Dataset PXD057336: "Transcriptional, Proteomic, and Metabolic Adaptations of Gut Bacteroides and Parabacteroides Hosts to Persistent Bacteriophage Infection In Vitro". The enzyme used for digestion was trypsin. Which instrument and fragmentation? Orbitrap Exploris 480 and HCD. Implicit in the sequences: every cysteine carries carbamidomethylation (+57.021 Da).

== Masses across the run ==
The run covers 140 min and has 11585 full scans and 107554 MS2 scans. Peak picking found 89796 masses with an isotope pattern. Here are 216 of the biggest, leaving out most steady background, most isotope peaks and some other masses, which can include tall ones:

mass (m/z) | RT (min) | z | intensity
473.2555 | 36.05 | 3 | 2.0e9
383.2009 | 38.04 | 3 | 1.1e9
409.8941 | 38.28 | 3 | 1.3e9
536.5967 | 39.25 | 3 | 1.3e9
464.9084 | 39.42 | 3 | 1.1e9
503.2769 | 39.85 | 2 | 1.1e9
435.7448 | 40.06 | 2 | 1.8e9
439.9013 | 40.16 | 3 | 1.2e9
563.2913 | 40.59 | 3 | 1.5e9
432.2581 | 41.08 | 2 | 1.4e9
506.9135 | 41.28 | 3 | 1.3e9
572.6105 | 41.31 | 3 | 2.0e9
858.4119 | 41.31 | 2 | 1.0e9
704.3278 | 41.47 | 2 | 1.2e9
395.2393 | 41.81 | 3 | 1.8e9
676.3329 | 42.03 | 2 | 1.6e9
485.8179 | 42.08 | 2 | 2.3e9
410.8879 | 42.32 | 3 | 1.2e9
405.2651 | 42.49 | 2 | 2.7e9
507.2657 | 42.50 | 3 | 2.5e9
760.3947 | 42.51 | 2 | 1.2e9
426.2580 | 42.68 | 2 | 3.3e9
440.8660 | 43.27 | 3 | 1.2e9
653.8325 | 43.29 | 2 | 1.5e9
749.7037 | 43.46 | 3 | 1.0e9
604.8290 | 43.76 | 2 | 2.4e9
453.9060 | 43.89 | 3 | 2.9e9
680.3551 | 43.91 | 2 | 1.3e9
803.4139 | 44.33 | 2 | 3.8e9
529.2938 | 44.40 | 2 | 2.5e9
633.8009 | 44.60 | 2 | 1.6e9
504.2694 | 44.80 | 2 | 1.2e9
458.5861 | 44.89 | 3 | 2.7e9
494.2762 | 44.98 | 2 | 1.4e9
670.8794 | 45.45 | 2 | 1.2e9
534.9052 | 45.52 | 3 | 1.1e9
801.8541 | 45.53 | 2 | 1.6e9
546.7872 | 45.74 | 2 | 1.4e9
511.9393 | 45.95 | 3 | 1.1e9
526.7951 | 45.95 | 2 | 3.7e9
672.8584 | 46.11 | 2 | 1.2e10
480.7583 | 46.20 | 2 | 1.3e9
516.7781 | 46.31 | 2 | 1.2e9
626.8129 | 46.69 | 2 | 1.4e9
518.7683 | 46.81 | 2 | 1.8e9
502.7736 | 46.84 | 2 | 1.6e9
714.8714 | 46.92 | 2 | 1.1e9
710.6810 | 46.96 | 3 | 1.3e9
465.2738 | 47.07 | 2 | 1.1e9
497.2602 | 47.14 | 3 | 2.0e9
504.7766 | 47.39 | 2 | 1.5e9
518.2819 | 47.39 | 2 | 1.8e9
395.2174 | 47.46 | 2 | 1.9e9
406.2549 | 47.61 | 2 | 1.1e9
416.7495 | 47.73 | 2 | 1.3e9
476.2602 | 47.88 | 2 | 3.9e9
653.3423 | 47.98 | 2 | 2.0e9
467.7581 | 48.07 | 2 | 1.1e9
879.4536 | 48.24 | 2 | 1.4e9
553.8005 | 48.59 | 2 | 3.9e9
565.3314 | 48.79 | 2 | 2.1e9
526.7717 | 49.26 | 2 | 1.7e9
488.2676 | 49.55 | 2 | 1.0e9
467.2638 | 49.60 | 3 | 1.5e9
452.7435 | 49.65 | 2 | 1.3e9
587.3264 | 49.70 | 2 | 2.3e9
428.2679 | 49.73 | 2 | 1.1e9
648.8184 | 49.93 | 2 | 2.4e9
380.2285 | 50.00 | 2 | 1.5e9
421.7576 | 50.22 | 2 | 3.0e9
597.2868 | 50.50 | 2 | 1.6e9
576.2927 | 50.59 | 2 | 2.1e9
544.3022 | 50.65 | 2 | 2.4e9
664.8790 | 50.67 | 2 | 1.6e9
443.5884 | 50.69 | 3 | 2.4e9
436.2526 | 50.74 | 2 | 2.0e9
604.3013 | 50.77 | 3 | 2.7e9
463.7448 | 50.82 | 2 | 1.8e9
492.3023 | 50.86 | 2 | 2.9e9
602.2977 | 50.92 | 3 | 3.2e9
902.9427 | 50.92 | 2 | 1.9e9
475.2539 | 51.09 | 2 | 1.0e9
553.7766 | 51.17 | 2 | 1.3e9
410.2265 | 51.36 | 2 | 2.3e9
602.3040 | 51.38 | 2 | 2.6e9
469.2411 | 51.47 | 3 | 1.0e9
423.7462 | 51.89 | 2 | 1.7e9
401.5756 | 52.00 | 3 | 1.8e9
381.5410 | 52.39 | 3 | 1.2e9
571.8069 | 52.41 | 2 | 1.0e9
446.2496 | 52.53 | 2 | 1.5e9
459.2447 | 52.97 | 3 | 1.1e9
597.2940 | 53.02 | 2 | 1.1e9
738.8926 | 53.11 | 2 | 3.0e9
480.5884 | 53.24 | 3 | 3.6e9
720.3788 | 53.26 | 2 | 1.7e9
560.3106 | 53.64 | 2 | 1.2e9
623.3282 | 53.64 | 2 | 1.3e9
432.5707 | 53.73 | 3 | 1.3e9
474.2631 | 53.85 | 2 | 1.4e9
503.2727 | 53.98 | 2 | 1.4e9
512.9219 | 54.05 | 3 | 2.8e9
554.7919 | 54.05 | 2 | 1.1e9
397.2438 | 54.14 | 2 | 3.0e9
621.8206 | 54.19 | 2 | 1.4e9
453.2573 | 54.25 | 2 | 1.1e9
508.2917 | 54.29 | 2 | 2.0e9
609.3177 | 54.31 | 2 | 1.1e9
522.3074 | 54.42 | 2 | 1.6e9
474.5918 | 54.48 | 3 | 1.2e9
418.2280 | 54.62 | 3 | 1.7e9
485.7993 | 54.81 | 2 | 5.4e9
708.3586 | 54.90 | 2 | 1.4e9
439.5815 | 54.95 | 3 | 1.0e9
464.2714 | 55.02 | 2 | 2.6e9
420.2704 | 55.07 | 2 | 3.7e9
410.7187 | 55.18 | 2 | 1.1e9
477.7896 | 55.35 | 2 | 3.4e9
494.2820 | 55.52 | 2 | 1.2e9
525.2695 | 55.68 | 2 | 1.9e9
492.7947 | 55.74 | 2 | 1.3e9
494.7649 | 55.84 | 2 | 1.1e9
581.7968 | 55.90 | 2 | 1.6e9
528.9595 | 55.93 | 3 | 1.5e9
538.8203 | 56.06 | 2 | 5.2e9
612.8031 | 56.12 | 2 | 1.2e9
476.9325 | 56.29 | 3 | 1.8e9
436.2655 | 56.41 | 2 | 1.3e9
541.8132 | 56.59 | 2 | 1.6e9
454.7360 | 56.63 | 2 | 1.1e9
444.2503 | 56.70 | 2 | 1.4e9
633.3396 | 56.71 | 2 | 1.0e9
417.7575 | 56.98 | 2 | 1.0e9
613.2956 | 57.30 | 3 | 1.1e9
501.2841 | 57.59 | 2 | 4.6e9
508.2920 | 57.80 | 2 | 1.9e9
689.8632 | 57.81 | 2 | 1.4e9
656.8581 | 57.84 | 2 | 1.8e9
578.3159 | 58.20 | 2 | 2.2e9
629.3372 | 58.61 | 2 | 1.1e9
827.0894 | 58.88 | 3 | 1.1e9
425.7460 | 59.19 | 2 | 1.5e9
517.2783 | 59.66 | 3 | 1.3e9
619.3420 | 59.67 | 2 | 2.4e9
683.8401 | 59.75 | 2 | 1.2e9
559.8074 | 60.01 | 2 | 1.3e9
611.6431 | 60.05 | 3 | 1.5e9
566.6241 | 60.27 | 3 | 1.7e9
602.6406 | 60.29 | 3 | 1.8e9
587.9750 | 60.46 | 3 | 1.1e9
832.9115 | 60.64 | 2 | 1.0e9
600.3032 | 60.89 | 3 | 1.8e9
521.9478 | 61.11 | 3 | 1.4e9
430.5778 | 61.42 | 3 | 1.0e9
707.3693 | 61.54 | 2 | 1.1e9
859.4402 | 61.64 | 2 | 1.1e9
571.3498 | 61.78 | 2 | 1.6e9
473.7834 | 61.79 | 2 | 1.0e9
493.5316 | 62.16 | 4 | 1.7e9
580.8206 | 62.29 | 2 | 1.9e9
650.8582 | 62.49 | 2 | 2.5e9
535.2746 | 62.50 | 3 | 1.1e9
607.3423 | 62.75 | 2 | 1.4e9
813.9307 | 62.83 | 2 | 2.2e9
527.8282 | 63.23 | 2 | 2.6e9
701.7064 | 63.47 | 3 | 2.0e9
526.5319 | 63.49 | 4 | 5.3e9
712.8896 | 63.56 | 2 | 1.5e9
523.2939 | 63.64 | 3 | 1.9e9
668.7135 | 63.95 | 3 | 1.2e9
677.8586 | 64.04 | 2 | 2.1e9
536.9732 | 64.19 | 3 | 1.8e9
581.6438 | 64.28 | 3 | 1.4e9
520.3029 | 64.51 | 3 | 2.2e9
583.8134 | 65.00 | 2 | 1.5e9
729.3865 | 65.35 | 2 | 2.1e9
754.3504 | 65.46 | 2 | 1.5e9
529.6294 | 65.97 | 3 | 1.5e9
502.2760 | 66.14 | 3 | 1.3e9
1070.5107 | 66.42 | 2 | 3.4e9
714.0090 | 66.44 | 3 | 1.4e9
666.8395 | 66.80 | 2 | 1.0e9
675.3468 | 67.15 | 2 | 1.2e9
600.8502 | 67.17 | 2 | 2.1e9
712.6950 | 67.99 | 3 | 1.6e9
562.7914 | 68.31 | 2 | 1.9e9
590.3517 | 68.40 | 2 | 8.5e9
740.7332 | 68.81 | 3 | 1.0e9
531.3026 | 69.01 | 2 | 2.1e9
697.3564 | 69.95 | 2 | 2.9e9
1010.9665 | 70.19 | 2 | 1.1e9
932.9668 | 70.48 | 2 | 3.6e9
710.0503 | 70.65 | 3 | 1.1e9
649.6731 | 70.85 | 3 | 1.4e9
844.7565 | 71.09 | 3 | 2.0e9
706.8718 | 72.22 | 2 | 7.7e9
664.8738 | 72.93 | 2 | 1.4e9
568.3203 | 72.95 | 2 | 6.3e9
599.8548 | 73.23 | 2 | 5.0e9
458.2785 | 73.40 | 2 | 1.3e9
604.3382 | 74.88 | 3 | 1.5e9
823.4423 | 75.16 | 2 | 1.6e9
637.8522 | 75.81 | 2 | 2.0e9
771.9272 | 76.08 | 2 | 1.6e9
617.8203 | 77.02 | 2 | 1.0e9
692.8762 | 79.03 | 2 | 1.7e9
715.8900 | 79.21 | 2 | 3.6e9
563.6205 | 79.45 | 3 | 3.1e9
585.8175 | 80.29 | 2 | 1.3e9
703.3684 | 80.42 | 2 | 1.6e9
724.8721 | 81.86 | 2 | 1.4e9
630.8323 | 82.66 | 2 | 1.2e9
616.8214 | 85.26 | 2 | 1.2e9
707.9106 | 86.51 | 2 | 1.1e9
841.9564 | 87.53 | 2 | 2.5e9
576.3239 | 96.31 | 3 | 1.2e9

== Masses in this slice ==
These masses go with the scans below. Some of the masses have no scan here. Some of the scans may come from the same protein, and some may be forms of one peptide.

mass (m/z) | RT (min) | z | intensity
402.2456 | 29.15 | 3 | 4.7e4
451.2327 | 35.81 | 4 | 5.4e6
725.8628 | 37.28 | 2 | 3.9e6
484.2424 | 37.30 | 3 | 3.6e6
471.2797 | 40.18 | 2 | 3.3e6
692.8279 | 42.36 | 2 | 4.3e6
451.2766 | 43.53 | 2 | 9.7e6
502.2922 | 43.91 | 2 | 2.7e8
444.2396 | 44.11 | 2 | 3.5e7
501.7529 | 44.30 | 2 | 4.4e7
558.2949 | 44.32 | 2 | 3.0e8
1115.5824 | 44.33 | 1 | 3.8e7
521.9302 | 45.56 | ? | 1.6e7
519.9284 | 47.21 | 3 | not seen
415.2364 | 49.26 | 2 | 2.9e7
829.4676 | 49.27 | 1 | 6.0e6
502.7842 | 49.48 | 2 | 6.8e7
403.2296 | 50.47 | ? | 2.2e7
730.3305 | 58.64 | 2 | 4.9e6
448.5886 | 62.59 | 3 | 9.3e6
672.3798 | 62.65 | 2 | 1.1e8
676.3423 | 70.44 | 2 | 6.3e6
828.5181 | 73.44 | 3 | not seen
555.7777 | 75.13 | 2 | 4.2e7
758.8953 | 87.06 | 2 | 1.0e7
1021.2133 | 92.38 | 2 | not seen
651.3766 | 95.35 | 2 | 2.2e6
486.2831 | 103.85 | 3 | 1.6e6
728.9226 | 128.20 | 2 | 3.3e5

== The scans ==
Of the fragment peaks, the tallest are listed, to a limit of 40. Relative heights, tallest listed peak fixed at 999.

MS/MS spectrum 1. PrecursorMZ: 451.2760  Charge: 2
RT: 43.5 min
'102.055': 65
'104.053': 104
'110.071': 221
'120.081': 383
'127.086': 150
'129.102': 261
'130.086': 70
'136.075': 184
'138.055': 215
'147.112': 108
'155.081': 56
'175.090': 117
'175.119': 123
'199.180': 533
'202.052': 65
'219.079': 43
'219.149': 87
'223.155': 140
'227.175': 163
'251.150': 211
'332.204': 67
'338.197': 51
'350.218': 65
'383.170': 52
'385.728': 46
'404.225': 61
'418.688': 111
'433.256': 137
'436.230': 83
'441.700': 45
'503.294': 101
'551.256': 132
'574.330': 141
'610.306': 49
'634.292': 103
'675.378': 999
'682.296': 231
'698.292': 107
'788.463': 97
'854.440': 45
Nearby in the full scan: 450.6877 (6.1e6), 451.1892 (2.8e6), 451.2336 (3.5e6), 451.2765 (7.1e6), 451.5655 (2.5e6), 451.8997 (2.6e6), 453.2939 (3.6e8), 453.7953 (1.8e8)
Peak assignments: 175.119 y1 +R | 404.225 y3 +TQ | 503.294 y4 +V | 574.330 y5 +A | 675.378 y6 +T | 338.197 y6++ | 788.463 y7 +I | 227.175 b2 +II | 385.728 y7-H2O++ | 199.180 a2
Suggested sequence: IITAVTQR
Probability correct: 0.99
Alternative assignments: none close
From: a variant or close relative of Beta-ketoacyl-[acyl-carrier-protein] synthase III 1 (fabH1, Q8ABI8, Bacteroides thetaiotaomicron)

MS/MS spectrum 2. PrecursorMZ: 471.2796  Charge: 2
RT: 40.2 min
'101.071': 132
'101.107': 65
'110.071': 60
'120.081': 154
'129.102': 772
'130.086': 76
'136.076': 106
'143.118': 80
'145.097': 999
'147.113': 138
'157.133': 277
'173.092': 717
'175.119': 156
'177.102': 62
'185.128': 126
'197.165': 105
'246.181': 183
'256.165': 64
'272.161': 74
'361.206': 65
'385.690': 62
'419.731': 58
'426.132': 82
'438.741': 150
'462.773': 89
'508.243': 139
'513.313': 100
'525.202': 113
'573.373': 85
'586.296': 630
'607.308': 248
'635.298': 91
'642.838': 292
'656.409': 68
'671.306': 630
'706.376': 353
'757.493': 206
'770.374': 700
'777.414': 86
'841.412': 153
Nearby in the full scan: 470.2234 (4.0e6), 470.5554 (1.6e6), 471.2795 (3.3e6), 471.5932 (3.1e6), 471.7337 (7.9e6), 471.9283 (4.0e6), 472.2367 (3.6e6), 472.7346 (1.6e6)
Peak assignments: 175.119 y1 +R | 656.409 y6 | 462.773 p-NH3++
Suggested sequence: REPALLSR
Probability correct: 0.90
Alternative assignments: none close
From: ABC transporter ATP-binding protein YtrB (ytrB, A0A6N2SGM1, Bacteroides intestinalis)
Likely co-fragmented peptide: TAVYM[+15.9949]DVK [z=2] - 147.113 y1 | 173.092 b2 | 246.181 y2 | 272.161 b3 | 361.206 y3 | 508.243 y4 | 671.306 y5 | 770.374 y6 | 841.412 y7

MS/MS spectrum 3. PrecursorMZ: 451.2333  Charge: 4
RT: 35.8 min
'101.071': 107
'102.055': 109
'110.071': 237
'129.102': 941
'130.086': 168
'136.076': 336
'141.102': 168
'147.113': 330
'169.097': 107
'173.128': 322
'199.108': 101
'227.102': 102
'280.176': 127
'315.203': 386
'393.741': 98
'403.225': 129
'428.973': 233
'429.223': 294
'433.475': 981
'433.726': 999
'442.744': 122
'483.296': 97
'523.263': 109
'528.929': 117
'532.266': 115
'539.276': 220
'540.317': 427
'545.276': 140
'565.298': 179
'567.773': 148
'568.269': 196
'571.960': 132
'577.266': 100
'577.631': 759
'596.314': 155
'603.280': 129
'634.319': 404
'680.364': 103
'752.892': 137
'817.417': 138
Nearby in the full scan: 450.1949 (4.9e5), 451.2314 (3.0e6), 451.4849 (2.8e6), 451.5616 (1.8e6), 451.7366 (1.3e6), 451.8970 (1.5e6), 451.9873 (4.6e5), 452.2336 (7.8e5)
Peak assignments: no assignments
Suggested sequence: unassigned

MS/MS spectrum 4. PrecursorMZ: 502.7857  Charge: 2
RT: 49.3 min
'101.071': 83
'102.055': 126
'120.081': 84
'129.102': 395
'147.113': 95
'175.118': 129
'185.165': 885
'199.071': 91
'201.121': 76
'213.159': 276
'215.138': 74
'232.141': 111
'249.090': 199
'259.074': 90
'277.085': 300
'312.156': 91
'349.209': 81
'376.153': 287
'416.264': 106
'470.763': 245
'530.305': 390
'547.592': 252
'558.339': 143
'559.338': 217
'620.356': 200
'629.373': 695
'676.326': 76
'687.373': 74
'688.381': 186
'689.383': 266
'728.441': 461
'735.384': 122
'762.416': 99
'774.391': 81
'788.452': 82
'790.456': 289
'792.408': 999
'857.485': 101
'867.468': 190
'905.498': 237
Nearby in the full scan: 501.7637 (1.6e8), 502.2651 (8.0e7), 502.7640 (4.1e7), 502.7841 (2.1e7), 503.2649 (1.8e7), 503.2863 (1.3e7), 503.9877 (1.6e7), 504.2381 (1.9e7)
Peak assignments: 147.113 y1 +K | 349.209 y3 +TT | 620.356 y6 +GTL | 735.384 y7 +N[+0.9840] | 792.408 y8 +G | 905.498 y9 +L | 213.159 b2 +VL | 129.102 y1-H2O | 774.391 y8-H2O | 185.165 a2
Suggested sequence: VLGN[+0.9840]GTLTTK
Probability correct: 0.99
Alternative assignments: none close
From: Large ribosomal subunit protein uL15 (rplO, A0A139L2T5, Bacteroides intestinalis)

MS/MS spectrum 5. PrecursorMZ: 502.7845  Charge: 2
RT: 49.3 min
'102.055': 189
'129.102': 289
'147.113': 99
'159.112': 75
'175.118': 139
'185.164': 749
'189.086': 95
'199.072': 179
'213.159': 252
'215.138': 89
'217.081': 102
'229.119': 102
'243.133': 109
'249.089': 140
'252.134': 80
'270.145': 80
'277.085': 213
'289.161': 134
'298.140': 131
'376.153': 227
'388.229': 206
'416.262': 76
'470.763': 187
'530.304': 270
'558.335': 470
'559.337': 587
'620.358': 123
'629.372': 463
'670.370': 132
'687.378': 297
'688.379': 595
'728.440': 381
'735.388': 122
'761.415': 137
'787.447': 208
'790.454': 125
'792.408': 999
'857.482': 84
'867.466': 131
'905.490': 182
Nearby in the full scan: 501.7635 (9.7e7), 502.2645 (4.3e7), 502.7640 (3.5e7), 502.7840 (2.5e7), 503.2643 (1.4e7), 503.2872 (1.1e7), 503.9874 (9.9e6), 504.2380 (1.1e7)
The same precursor as scan 4 and at about the same time. Recurring here: scan 4's b2, y1, y6, y7, y8 and y9.
Peak assignments: 147.113 y1 +K | 620.358 y6 | 735.388 y7 +N[+0.9840] | 792.408 y8 +G | 905.490 y9 +L | 213.159 b2 +VL | 129.102 y1-H2O | 185.164 a2
Suggested sequence: VLGN[+0.9840]GTLTTK
Probability correct: 0.99
Alternative assignments: none close
From: Large ribosomal subunit protein uL15 (rplO, A0A139L2T5, Bacteroides intestinalis)

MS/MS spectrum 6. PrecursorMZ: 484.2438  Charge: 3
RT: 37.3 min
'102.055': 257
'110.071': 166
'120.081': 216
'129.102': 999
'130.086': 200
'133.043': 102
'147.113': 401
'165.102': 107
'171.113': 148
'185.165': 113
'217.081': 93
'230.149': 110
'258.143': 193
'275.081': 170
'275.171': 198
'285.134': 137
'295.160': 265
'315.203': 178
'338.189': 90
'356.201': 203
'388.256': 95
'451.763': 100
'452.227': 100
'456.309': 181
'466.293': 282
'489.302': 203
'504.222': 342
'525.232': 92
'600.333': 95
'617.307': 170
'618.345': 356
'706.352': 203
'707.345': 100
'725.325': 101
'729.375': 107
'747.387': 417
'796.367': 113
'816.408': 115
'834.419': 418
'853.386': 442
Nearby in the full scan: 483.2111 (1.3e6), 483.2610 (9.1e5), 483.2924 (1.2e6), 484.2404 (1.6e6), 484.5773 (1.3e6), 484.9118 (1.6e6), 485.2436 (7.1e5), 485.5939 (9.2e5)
Peak assignments: 147.113 y1 +K | 275.171 y2 +Q | 388.256 y3 +I | 489.302 y4 +T | 618.345 y5 +E | 747.387 y6 +E | 834.419 y7 +S | 230.149 b2 +TK | 504.222 b5 +GGC | 617.307 b6 +L | 129.102 y1-H2O | 130.086 y1-NH3 | 258.143 y2-NH3 | 600.333 y5-H2O | 729.375 y6-H2O | 816.408 y7-H2O | 217.081 int SE | 275.081 int GGC | 102.055 immonium E | 133.043 immonium C(cam)
Suggested sequence: TKGGCLSEETIQK
Probability correct: 0.99
Alternative assignments: none close
From: DUF3440 domain-containing protein (EAJ06_23060, A0A4Q5GZQ3, Bacteroides intestinalis)

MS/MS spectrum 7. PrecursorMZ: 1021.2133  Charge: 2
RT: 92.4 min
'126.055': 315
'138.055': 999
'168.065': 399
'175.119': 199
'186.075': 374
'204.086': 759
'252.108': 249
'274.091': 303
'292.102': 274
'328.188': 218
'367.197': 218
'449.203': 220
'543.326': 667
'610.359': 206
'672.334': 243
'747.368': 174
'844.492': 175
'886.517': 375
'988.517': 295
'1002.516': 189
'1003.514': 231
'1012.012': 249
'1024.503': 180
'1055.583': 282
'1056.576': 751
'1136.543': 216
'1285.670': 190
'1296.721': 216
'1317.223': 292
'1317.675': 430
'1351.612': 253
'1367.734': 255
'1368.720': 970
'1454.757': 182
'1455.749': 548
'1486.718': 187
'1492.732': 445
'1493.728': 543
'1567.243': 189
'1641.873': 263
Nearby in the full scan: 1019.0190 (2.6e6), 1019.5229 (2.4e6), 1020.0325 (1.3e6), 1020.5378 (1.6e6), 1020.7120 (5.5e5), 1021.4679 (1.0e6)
Peak assignments: no assignments
Suggested sequence: unidentified

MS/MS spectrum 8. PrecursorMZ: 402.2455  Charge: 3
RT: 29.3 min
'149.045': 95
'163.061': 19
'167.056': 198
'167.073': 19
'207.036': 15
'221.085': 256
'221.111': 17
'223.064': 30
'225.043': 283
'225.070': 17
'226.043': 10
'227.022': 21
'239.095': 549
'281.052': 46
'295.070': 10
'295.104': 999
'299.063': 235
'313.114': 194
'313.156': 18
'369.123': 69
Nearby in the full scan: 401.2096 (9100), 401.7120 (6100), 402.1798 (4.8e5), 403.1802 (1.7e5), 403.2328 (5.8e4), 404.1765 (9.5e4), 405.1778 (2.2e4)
Peak assignments: no assignments
Suggested sequence: unidentified

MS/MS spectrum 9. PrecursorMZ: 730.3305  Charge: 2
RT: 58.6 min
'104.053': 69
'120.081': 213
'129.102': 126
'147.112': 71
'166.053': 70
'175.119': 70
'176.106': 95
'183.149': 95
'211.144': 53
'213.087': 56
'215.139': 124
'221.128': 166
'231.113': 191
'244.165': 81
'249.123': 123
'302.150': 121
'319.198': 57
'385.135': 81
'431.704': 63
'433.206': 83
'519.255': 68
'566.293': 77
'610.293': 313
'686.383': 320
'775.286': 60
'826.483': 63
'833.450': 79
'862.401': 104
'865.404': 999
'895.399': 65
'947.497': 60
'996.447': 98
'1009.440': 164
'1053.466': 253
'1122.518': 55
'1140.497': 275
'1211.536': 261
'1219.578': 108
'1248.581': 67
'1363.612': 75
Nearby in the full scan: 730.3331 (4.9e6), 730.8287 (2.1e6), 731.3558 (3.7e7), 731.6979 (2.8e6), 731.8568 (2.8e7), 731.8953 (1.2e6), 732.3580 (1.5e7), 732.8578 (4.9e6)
Peak assignments: 175.119 y1 +R | 566.293 y4 +EYV | 865.404 y7 +PSD | 433.206 y7++ | 996.447 y8 +M | 1053.466 y9 +G | 1140.497 y10 +S | 1211.536 y11 +A | 249.123 b2 +FT | 231.113 b2-H2O | 302.150 b3-H2O | 221.128 a2 | 104.053 immonium M | 120.081 immonium F
Suggested sequence: FTASGMPSDEYVR
Probability correct: 0.99
Alternative assignments: none close
From: FMN reductase [NAD(P)H] (nfrA2_1, A0A6N2THC2, Bacteroides intestinalis)

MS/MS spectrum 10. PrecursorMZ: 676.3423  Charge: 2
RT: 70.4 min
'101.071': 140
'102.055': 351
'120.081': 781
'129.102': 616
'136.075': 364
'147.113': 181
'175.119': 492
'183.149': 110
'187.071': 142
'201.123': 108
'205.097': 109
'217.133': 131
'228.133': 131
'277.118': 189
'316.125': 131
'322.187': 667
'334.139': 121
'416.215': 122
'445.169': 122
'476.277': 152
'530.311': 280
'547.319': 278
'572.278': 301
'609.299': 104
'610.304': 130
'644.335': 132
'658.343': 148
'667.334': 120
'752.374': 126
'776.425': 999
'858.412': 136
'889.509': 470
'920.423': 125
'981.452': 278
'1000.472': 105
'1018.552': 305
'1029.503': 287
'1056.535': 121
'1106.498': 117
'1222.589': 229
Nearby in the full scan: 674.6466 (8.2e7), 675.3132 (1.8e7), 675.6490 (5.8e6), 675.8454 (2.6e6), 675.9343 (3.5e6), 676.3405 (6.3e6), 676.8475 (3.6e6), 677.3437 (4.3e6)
Peak assignments: 175.119 y1 +R | 547.319 y5 | 776.425 y7 +TQ | 889.509 y8 +L | 1018.552 y9 +E | 187.071 b2 +EG | 334.139 b3 +F | 316.125 b3-H2O | 445.169 b4-H2O | 102.055 a1 | 667.334 p-H2O++ | 201.123 int LS | 205.097 int GF | 277.118 int FE | 101.071 immonium Q | 120.081 immonium F
Suggested sequence: EGFELTQATLSR
Probability correct: 0.99
Alternative assignments: none close
From: Arginine repressor (argR, A0A3E4IMF2, Bacteroides intestinalis)

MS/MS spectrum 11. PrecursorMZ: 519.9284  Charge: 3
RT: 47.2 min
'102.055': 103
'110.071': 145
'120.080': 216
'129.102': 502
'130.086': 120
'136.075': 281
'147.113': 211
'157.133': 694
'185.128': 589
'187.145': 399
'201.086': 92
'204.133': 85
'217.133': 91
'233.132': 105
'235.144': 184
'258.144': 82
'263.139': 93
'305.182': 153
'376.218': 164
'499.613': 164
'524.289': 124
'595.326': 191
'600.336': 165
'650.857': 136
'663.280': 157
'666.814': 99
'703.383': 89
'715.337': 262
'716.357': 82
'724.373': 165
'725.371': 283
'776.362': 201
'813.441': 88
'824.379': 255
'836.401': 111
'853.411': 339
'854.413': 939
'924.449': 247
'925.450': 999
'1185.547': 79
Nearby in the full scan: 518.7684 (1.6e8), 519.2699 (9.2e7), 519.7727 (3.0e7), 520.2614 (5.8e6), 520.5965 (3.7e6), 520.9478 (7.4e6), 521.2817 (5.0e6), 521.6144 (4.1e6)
Peak assignments: 147.113 y1 +K | 703.383 y5 | 1185.547 y9 | 666.814 y10++ +F | 715.337 y11++ +P | 129.102 y1-H2O | 130.086 y1-NH3 | 258.144 y2-H2O | 102.055 immonium E | 110.071 immonium H | 120.080 immonium F
Suggested sequence: KPFSEEHLQWEK
Probability correct: 0.90
Alternative assignments: none close
From: FMN reductase [NAD(P)H] (nfrA2_1, A0A6N2THC2, Bacteroides intestinalis)

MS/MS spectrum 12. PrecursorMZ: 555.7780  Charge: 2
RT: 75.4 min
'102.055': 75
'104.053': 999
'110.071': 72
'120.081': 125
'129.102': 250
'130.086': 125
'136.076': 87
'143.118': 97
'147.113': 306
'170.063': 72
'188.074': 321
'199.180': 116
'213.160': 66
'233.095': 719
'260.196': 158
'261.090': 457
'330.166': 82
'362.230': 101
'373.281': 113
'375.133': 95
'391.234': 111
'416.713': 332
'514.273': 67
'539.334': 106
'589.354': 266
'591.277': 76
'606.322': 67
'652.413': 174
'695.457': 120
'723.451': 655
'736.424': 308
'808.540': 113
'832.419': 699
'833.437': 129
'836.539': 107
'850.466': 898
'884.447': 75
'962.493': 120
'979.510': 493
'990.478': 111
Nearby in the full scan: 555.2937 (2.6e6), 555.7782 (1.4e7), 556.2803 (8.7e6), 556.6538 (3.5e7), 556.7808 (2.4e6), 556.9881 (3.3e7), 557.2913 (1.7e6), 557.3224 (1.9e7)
Peak assignments: 147.113 y1 +K | 260.196 y2 +L | 373.281 y3 +L | 589.354 y5 +SE | 736.424 y6 +F | 850.466 y7 +N | 979.510 y8 +E | 261.090 b2 +ME | 375.133 b3 +N | 129.102 y1-H2O | 130.086 y1-NH3 | 833.437 y7-NH3 | 233.095 a2 | 330.166 int SEL | 102.055 immonium E | 104.053 immonium M | 120.081 immonium F
Suggested sequence: MENFSELLK
Probability correct: 0.95
Alternative assignments: none close
From: FMN reductase [NAD(P)H] (nfrA2_1, A0A6N2THC2, Bacteroides intestinalis)
Likely co-fragmented peptide: SRVPVLAIPENTPFK [z=3] - 391.234 y3 | 606.322 y5 | 652.413 b6 | 723.451 b7 | 832.419 y7 | 836.539 b8

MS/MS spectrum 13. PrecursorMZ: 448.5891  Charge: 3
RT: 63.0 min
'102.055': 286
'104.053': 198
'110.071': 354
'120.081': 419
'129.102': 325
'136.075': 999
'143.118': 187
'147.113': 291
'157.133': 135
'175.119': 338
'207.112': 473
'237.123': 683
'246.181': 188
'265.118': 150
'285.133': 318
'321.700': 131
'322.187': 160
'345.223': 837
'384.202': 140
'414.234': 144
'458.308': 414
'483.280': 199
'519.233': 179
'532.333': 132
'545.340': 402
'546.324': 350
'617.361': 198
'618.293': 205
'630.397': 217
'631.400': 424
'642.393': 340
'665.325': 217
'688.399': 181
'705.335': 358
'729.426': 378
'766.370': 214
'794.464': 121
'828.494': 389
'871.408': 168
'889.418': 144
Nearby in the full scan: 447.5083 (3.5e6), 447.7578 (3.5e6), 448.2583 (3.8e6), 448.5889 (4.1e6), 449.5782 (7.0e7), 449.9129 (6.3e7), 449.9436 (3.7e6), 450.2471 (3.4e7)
Peak assignments: 147.113 y1 +K | 246.181 y2 +V | 546.324 y6 | 617.361 y7 +A | 688.399 y8 +A | 414.234 b5 | 129.102 y1-H2O | 102.055 immonium E
Suggested sequence: TAVAAIEAAGGSVVK
Probability correct: 0.90
Alternative assignments: none close
From: Large ribosomal subunit protein uL15 (rplO, A0A139L2T5, Bacteroides intestinalis)
Likely co-fragmented peptide: AYFHVSPSIGIR [z=3] - 175.119 y1 | 345.223 y3 | 458.308 y4 | 519.233 b4 | 545.340 y5 | 642.393 y6 | 705.335 b6 | 729.426 y7 | 828.494 y8 | 889.418 b8

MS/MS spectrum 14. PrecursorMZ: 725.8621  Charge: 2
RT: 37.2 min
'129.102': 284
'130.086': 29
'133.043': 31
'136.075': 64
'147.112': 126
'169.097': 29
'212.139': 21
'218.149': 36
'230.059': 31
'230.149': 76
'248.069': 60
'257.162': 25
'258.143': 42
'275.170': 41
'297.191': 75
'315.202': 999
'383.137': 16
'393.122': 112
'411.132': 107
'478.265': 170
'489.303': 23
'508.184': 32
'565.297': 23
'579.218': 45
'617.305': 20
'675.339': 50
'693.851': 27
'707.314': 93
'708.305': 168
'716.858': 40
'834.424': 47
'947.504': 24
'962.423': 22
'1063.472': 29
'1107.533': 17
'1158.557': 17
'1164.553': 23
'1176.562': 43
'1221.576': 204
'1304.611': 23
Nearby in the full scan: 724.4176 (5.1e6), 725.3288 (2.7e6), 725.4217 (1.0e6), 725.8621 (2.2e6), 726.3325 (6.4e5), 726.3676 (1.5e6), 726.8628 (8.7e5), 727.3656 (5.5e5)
The same neutral mass as scan 6, in a different charge state and at about the same time. The peaks in common include scan 6's b2, b6, y1, y2, y4 and y7.
Peak assignments: 147.112 y1 +K | 275.170 y2 +Q | 489.303 y4 +TI | 834.424 y7 +SEE | 947.504 y8 +L | 1107.533 y9 +C | 1164.553 y10 +G | 1221.576 y11 +G | 675.339 y12++ +K | 230.149 b2 +TK | 617.305 b6 | 962.423 b9 +SEE | 1063.472 b10 +T | 1176.562 b11 +I | 1304.611 b12 +Q | 129.102 y1-H2O | 130.086 y1-NH3 | 257.162 y2-H2O | 258.143 y2-NH3 | 212.139 b2-H2O | 716.858 p-H2O++ | 133.043 immonium C(cam)
Suggested sequence: TKGGCLSEETIQK
Probability correct: 0.99
Alternative assignments: none close
From: DUF3440 domain-containing protein (EAJ06_23060, A0A4Q5GZQ3, Bacteroides intestinalis)

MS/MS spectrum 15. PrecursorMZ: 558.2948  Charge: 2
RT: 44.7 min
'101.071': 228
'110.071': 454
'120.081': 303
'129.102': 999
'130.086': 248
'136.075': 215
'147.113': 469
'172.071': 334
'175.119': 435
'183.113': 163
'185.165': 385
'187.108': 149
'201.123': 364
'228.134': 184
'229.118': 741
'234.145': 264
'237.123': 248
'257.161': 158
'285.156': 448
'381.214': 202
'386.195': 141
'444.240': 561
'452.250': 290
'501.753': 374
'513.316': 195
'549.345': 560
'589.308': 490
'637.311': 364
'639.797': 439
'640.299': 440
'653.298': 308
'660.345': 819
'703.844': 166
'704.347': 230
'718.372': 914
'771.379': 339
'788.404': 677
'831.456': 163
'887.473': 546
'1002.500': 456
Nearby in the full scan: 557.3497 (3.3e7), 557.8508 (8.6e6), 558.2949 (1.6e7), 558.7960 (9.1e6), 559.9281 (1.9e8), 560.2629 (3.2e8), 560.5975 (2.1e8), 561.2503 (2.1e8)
Peak assignments: 147.113 y1 +K | 234.145 y2 +S | 381.214 y3 +F | 452.250 y4 +A | 589.308 y5 +H | 660.345 y6 +A | 788.404 y7 +Q | 887.473 y8 +V | 444.240 y8++ | 1002.500 y9 +D | 501.753 y9++ | 229.118 b2 +LD | 129.102 y1-H2O | 130.086 y1-NH3 | 771.379 y7-NH3 | 386.195 y7-NH3++ | 201.123 a2 | 228.134 int VQ | 101.071 immonium Q | 110.071 immonium H | 120.081 immonium F
Suggested sequence: LDVQAHAFSK
Probability correct: 0.99
Alternative assignments: none close
From: Large ribosomal subunit protein uL15 (rplO, A0A139L2T5, Bacteroides intestinalis)

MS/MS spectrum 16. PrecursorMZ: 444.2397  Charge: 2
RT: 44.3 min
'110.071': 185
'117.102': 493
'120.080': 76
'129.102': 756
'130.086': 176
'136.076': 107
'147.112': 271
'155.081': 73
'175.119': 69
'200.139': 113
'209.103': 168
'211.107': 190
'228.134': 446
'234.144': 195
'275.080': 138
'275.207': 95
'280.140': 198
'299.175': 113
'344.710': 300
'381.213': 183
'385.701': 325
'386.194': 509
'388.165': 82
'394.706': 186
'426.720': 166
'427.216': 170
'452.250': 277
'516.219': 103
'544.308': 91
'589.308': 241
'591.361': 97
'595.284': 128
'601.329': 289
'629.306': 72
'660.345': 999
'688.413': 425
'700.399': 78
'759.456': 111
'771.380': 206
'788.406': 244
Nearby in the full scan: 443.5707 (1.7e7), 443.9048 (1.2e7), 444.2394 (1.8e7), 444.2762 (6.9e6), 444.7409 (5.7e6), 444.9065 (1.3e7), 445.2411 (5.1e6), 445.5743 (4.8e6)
Against scan 15, this peptide measures about 228.11 Da lighter. The peaks in common include that scan's y1, y2, y3, y4, y5, y6 and y7.
Peak assignments: 147.112 y1 +K | 234.144 y2 +S | 381.213 y3 +F | 452.250 y4 +A | 589.308 y5 +H | 660.345 y6 +A | 788.406 y7 +Q | 394.706 y7++ | 228.134 b2 +VQ | 129.102 y1-H2O | 130.086 y1-NH3 | 771.380 y7-NH3 | 385.701 y7-H2O++ | 386.194 y7-NH3++ | 211.107 b2-NH3 | 200.139 a2 | 209.103 int AH | 280.140 int AHA | 110.071 immonium H | 120.080 immonium F
Suggested sequence: VQAHAFSK
Probability correct: 0.99
Alternative assignments: none close
From: Large ribosomal subunit protein uL15 (rplO, A0A139L2T5, Bacteroides intestinalis)

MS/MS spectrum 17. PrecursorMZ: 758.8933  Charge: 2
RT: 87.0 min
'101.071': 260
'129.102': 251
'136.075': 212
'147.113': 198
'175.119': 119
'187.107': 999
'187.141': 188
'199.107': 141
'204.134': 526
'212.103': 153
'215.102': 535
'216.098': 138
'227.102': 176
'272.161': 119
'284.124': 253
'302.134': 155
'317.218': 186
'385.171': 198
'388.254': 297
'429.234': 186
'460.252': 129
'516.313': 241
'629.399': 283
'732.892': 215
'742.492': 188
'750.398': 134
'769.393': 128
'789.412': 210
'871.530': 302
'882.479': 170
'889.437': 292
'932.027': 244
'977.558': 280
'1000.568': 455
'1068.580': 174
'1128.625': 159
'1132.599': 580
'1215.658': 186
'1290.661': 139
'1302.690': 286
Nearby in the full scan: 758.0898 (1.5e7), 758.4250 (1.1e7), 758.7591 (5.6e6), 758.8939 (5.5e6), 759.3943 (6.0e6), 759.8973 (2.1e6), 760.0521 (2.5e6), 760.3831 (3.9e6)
Peak assignments: 147.113 y1 +K | 204.134 y2 +G | 317.218 y3 +L | 388.254 y4 +A | 516.313 y5 +Q | 629.399 y6 +L | 871.530 y8 +EL | 1000.568 y9 +E | 1128.625 y10 +Q | 1215.658 y11 +S | 1302.690 y12 +S | 215.102 b2 +DV | 302.134 b3 +S | 129.102 y1-H2O | 284.124 b3-H2O | 187.107 a2 | 216.098 int SQ | 101.071 immonium Q
Suggested sequence: DVSSQEELLQALGK
Probability correct: 0.99
Alternative assignments: none close
From: Arginine repressor (argR, A0A3E4IMF2, Bacteroides intestinalis)

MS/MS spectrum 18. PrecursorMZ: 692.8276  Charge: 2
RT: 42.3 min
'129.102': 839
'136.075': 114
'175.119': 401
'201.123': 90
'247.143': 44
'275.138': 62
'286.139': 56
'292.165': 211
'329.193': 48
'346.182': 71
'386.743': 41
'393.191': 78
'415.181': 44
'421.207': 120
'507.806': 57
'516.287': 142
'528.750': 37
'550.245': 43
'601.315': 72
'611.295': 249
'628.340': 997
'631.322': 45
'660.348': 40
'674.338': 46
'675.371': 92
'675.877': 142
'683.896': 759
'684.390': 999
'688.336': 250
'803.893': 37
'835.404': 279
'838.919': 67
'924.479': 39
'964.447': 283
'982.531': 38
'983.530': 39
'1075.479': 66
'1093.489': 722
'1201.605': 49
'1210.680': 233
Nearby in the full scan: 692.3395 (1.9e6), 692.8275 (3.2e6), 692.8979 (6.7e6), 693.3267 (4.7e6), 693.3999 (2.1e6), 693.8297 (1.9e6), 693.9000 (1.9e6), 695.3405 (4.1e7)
Peak assignments: 175.119 y1 +R | 346.182 y3 +GN | 516.287 y5 +AV | 688.336 y7 +GD | 835.404 y8 +F | 964.447 y9 +E | 1093.489 y10 +E | 611.295 y11++ +K | 292.165 b2 +YK | 421.207 b3 +E | 550.245 b4 +E | 1075.479 y10-H2O | 275.138 b2-NH3 | 286.139 int DAV | 136.075 immonium Y
Suggested sequence: YKEEFGDAVGNR
Probability correct: 0.99
Alternative assignments: none close
From: 3-oxo-5-alpha-steroid 4-dehydrogenase 1 (BILFYP9_00514, A0A6N2R9P7, Bacteroides intestinalis)

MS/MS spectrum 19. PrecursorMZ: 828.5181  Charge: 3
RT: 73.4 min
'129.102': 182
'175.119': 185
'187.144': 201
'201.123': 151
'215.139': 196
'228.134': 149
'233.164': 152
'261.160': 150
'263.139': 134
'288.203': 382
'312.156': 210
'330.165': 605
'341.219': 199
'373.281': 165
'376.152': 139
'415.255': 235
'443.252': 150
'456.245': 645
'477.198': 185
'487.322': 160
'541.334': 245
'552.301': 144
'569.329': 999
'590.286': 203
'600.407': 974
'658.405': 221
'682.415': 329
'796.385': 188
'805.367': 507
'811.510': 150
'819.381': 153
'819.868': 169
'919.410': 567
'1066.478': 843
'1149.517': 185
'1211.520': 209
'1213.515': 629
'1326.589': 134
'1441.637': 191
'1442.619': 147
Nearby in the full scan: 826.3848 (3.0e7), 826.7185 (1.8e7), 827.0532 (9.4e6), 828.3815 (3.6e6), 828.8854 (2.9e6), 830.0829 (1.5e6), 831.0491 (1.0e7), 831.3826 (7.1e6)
Peak assignments: no assignments
Suggested sequence: no peptide assigned
Seems to contain ions of: ITDIM[+15.9949]FNGTDEDLR [z=2] - 175.119 y1 | 215.139 b2 | 288.203 y2 | 330.165 b3 | 443.252 b4 | 590.286 b5 | 805.367 y7 | 919.410 y8 | 1066.478 y9 | 1213.515 y10

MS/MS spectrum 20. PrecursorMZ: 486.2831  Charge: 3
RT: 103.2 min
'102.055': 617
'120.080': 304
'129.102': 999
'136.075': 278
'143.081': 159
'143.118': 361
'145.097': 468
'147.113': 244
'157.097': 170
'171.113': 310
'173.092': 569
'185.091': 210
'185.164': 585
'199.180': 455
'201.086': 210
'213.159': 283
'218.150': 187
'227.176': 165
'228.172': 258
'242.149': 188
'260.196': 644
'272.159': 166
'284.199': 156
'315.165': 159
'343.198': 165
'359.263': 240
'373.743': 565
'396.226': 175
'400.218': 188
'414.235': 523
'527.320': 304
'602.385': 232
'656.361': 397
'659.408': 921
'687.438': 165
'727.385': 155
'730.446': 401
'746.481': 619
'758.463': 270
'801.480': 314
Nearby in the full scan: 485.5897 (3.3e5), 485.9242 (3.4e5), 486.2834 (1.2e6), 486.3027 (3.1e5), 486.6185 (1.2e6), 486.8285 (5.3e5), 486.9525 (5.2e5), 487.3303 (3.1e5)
Against scan 13, the neutral mass is about 113.08 Da heavier. Shared peaks include scan 13's b5. Shifted by that mass: scan 13's y1 to 260.196 (y2 here), y2 to 359.263 (y3 here), y6 to 659.408 (y7 here), y7 to 730.446 (y8 here), y8 to 801.480 (y9 here).
Peak assignments: 260.196 y2 +KL | 359.263 y3 +V | 602.385 y6 +GSV | 659.408 y7 +G | 730.446 y8 +A | 801.480 y9 +A | 173.092 b2 +TA | 272.159 b3 +V | 343.198 b4 +A | 414.235 b5 +A | 527.320 b6 +I | 656.361 b7 +E | 727.385 b8 +A | 396.226 b5-H2O | 145.097 a2 | 143.081 int AA | 143.118 int AV-CO | 171.113 int AV | 201.086 int EA | 228.172 int VK | 242.149 int AVA | 102.055 immonium E
Suggested sequence: TAVAAIEAAGGSVVKL
Probability correct: 0.99
Alternative assignments: none close
From: Large ribosomal subunit protein uL15 (rplO, A0A139L2T5, Bacteroides intestinalis)

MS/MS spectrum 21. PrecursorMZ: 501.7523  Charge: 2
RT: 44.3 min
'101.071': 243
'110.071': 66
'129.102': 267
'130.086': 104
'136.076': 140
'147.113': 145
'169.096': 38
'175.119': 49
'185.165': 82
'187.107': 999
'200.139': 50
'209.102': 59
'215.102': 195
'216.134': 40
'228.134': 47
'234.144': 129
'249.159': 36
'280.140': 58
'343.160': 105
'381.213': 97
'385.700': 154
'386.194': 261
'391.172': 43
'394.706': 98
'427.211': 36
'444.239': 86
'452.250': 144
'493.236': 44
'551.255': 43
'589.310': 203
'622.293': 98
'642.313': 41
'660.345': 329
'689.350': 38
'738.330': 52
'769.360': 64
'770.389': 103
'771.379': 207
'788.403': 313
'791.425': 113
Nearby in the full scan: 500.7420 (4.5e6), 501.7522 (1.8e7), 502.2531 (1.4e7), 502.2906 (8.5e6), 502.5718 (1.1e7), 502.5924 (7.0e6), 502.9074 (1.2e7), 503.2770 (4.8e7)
Compared with scan 15, the neutral mass is about 113.09 Da lighter. The two peak together, so the shorter may have broken off the longer in the ion source. Recurring here: that scan's y1, y2, y3, y4, y5, y6, y7 and y8++.
Peak assignments: 147.113 y1 +K | 234.144 y2 +S | 381.213 y3 +F | 452.250 y4 +A | 589.310 y5 +H | 660.345 y6 +A | 788.403 y7 +Q | 394.706 y7++ | 444.239 y8++ +V | 215.102 b2 +DV | 343.160 b3 +Q | 551.255 b5 +AH | 622.293 b6 +A | 769.360 b7 +F | 129.102 y1-H2O | 130.086 y1-NH3 | 216.134 y2-H2O | 770.389 y7-H2O | 771.379 y7-NH3 | 385.700 y7-H2O++ | 386.194 y7-NH3++ | 187.107 a2 | 493.236 p-NH3++ | 200.139 int VQ-CO | 209.102 int AH | 228.134 int VQ | 280.140 int AHA | 427.211 int AHAF | 101.071 immonium Q | 110.071 immonium H
Suggested sequence: DVQAHAFSK
Probability correct: 0.99
Alternative assignments: none close
From: Large ribosomal subunit protein uL15 (rplO, A0A139L2T5, Bacteroides intestinalis)

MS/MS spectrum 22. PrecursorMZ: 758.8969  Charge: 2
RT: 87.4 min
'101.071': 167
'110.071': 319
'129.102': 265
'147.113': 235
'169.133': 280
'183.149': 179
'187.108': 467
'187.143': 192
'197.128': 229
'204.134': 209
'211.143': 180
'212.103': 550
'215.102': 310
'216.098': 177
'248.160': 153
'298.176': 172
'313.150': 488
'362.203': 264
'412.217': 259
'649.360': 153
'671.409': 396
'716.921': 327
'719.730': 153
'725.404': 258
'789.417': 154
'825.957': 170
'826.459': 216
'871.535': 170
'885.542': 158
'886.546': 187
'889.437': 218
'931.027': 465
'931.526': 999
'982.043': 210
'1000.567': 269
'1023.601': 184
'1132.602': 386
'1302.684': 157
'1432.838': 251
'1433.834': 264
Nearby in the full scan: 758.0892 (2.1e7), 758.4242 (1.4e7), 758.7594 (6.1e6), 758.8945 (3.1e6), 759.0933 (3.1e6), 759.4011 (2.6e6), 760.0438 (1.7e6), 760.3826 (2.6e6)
Same precursor as scan 17 and at about the same time. The peaks in common include that scan's b2, y1, y2, y9 and y12.
Peak assignments: 147.113 y1 +K | 204.134 y2 +G | 1000.567 y9 | 1302.684 y12 +SSQ | 215.102 b2 +DV | 129.102 y1-H2O | 187.108 a2 | 101.071 immonium Q
Suggested sequence: DVSSQEELLQALGK
Probability correct: 0.90
Alternative assignments: none close
From: Arginine repressor (argR, A0A3E4IMF2, Bacteroides intestinalis)
Likely co-fragmented peptide: VPNTPLSMPLAQHTLPLVNTK [z=3] - 197.128 b2 | 248.160 y2 | 362.203 y3 | 412.217 b4 | 671.409 y6 | 885.542 y8

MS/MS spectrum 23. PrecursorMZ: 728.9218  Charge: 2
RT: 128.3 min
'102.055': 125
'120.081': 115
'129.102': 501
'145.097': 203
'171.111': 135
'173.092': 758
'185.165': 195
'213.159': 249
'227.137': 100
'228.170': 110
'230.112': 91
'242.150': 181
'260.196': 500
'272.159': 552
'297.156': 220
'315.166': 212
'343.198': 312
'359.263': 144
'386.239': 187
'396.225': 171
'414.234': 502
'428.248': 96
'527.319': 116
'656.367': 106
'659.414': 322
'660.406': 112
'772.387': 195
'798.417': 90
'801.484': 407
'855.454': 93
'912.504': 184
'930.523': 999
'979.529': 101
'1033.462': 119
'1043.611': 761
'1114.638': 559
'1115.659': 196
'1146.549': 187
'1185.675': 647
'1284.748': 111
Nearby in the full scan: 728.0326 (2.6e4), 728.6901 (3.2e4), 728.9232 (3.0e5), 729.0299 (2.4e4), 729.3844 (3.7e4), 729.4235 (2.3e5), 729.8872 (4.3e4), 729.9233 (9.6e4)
Same neutral mass as scan 20, in a different charge state, but 25 min later. Recurring here: that scan's b4, b5, b6, b7, y2, y3, y7 and y9.
Peak assignments: 260.196 y2 +KL | 359.263 y3 +V | 659.414 y7 | 801.484 y9 +AA | 930.523 y10 +E | 1043.611 y11 +I | 1114.638 y12 +A | 1185.675 y13 +A | 1284.748 y14 +V | 173.092 b2 +TA | 272.159 b3 +V | 343.198 b4 +A | 414.234 b5 +A | 527.319 b6 +I | 656.367 b7 +E | 855.454 b10 +AAG | 912.504 y10-H2O | 396.225 b5-H2O | 145.097 a2 | 386.239 a5 | 171.111 int AV | 228.170 int VK | 242.150 int AVA | 102.055 immonium E
Suggested sequence: TAVAAIEAAGGSVVKL
Probability correct: 0.99
Alternative assignments: none close
From: Large ribosomal subunit protein uL15 (rplO, A0A139L2T5, Bacteroides intestinalis)

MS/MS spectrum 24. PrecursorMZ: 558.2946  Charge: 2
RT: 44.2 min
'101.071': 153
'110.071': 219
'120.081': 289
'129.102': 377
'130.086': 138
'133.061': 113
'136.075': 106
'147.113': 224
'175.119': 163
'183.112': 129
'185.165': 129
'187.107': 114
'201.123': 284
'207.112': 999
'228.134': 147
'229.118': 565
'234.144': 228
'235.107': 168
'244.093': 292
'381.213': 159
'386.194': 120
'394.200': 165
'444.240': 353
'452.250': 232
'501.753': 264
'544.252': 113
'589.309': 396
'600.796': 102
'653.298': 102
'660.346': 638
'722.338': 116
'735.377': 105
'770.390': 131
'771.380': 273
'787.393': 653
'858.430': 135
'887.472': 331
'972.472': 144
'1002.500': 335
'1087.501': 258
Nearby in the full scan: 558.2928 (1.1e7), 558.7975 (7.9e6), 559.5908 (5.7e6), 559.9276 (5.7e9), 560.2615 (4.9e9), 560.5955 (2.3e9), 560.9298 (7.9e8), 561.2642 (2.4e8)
Same precursor as scan 15 and at about the same time. Recurring here: that scan's y3, y4, y5, y6, y8, y8++, y9 and y9++.
Peak assignments: 147.113 y1 +K | 234.144 y2 +S | 381.213 y3 +F | 452.250 y4 +A | 589.309 y5 +H | 660.346 y6 +A | 887.472 y8 +VQ | 444.240 y8++ | 1002.500 y9 +D | 501.753 y9++ | 229.118 b2 +LD | 735.377 b7 | 129.102 y1-H2O | 130.086 y1-NH3 | 770.390 y7-H2O | 771.380 y7-NH3 | 386.194 y7-NH3++ | 201.123 a2 | 207.112 int FS-CO | 228.134 int VQ | 235.107 int FS | 101.071 immonium Q | 110.071 immonium H | 120.081 immonium F
Suggested sequence: LDVQAHAFSK
Probability correct: 0.99
Alternative assignments: none close
From: Large ribosomal subunit protein uL15 (rplO, A0A139L2T5, Bacteroides intestinalis)

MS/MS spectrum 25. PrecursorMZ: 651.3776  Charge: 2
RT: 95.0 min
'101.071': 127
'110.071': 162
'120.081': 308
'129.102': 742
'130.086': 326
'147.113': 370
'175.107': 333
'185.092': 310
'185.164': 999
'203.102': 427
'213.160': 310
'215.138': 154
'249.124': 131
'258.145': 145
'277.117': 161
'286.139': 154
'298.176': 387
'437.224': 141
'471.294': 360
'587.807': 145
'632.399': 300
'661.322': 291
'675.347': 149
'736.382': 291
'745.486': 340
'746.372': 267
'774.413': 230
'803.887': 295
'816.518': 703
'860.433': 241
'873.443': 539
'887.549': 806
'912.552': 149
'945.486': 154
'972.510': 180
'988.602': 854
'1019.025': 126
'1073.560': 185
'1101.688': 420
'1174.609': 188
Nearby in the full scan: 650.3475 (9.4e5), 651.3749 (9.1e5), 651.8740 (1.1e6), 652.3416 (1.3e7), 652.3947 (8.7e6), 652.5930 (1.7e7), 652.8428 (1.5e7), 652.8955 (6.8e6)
Peak assignments: 147.113 y1 +K | 471.294 y4 +PNI | 912.552 y8 | 277.117 b2 +EF | 129.102 y1-H2O | 130.086 y1-NH3 | 249.124 a2 | 101.071 immonium Q | 120.081 immonium F
Suggested sequence: EFLSQIIPNIK
Probability correct: 0.90
Alternative assignments: none close
From: Arginine repressor (argR, A0A3E4IMF2, Bacteroides intestinalis)
Likely co-fragmented peptide: VLNDKFGILDGLM[+15.9949]TTVHSTTATQK [z=4] - 213.160 b2 | 736.382 y7 | 774.413 b7 | 873.443 y8 | 972.510 y9 | 1073.560 y10 | 1174.609 y11

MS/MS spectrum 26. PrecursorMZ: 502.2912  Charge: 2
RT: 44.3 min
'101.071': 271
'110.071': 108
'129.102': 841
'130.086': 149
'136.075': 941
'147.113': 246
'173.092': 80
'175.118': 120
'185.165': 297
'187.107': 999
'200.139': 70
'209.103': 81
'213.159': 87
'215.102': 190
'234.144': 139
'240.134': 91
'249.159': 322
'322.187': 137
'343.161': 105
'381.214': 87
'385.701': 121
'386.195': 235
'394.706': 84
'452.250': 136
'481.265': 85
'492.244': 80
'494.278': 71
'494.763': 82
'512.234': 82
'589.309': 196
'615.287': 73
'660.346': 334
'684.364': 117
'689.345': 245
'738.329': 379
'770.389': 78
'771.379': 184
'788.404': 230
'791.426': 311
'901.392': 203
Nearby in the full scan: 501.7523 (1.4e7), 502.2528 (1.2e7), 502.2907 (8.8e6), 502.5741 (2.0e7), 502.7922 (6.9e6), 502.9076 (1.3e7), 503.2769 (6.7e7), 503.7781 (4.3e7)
Against scan 5, this peptide measures about 0.99 Da lighter. Shared peaks include scan 5's b2 and y1. Shifted by that mass: scan 5's y8 to 791.426.
Peak assignments: 147.113 y1 +K | 791.426 y8 | 213.159 b2 +VL | 129.102 y1-H2O | 130.086 y1-NH3 | 185.165 a2
Suggested sequence: VLGNGTLTTK
Probability correct: 0.60
Alternative assignments: none close
From: Large ribosomal subunit protein uL15 (rplO, A0A139L2T5, Bacteroides intestinalis), if the peptide is right

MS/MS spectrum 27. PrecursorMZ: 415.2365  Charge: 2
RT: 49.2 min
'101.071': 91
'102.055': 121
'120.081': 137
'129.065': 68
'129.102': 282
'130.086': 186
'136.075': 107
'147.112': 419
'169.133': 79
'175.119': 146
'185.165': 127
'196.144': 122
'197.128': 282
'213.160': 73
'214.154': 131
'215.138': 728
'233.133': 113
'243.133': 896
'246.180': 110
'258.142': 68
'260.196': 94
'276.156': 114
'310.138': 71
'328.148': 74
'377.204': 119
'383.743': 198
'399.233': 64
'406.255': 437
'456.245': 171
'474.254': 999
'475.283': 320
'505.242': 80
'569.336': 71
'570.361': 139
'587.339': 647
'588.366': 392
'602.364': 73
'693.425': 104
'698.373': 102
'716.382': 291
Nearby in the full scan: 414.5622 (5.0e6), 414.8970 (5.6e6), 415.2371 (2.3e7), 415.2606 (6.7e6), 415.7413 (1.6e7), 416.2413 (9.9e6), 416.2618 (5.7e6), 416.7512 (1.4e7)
Peak assignments: 147.112 y1 +K | 276.156 y2 +E | 377.204 y3 +T | 474.254 y4 +P | 587.339 y5 +I | 716.382 y6 +E | 243.133 b2 +LE | 129.102 y1-H2O | 130.086 y1-NH3 | 258.142 y2-H2O | 456.245 y4-H2O | 698.373 y6-H2O | 215.138 a2 | 310.138 int PTE-H2O | 328.148 int PTE | 102.055 immonium E
Suggested sequence: LEIPTEK
Probability correct: 0.99
Alternative assignments: none close
From: a variant or close relative of Beta-ketoacyl-[acyl-carrier-protein] synthase III 1 (fabH1, Q8ABI8, Bacteroides thetaiotaomicron)

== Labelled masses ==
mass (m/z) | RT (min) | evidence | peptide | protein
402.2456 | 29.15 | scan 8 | unknown | -
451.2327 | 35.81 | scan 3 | unknown | -
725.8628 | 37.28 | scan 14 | TKGGCLSEETIQK | DUF3440 domain-containing protein (A0A4Q5GZQ3)
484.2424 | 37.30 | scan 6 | TKGGCLSEETIQK | DUF3440 domain-containing protein (A0A4Q5GZQ3)
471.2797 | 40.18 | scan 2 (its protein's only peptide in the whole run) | REPALLSR | ytrB (rests on one peptide)
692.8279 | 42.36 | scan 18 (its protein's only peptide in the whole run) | YKEEFGDAVGNR | 3-oxo-5-alpha-steroid 4-dehydrogenase 1 (A0A6N2R9P7) (rests on one peptide)
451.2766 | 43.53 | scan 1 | IITAVTQR | a variant or close relative of fabH1
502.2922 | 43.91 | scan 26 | VLGNGTLTTK (uncertain) | rplO, if the peptide is right
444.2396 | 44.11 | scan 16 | VQAHAFSK | rplO
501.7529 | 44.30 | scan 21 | DVQAHAFSK | rplO
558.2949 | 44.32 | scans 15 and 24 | LDVQAHAFSK | rplO
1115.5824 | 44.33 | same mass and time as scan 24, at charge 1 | LDVQAHAFSK | rplO
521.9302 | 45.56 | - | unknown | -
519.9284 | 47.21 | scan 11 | KPFSEEHLQWEK | FMN reductase [NAD(P)H] (A0A6N2THC2)
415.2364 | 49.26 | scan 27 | LEIPTEK | a variant or close relative of fabH1
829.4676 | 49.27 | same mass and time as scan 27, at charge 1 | LEIPTEK | a variant or close relative of fabH1
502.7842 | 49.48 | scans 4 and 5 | VLGN[+0.9840]GTLTTK | rplO
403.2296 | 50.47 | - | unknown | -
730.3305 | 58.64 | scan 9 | FTASGMPSDEYVR | FMN reductase [NAD(P)H] (A0A6N2THC2)
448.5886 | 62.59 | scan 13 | TAVAAIEAAGGSVVK | rplO
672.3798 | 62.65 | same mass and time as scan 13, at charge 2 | TAVAAIEAAGGSVVK | rplO
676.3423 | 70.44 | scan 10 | EGFELTQATLSR | argR
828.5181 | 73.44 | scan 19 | unknown | -
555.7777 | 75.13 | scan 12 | MENFSELLK | FMN reductase [NAD(P)H] (A0A6N2THC2)
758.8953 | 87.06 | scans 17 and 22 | DVSSQEELLQALGK | argR
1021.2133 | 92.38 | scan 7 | unknown | -
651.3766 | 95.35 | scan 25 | EFLSQIIPNIK | argR
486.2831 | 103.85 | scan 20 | TAVAAIEAAGGSVVKL | rplO
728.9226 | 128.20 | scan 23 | TAVAAIEAAGGSVVKL | rplO

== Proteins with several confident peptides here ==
- Scans 1 and 27: 2 peptides of Beta-ketoacyl-[acyl-carrier-protein] synthase III 1 (fabH1, Q8ABI8, Bacteroides thetaiotaomicron) or of its close relatives.
- Scans 4, 5, 13, 15, 16, 20, 21, 23 and 24: 6 peptides of Large ribosomal subunit protein uL15 (rplO, A0A139L2T5, Bacteroides intestinalis). These scans cover residues 113-148 of its 148 residues. Scan 26 may belong here too.
- Scans 9, 11 and 12: 3 peptides of FMN reductase [NAD(P)H] (nfrA2_1, A0A6N2THC2, Bacteroides intestinalis). These scans cover residues 1-9, 121-133 and 158-169 of its 178 residues.
- Scans 10, 17, 22 and 25: 3 peptides of Arginine repressor (argR, A0A3E4IMF2, Bacteroides intestinalis). These scans cover residues 19-44 and 147-157 of its 157 residues.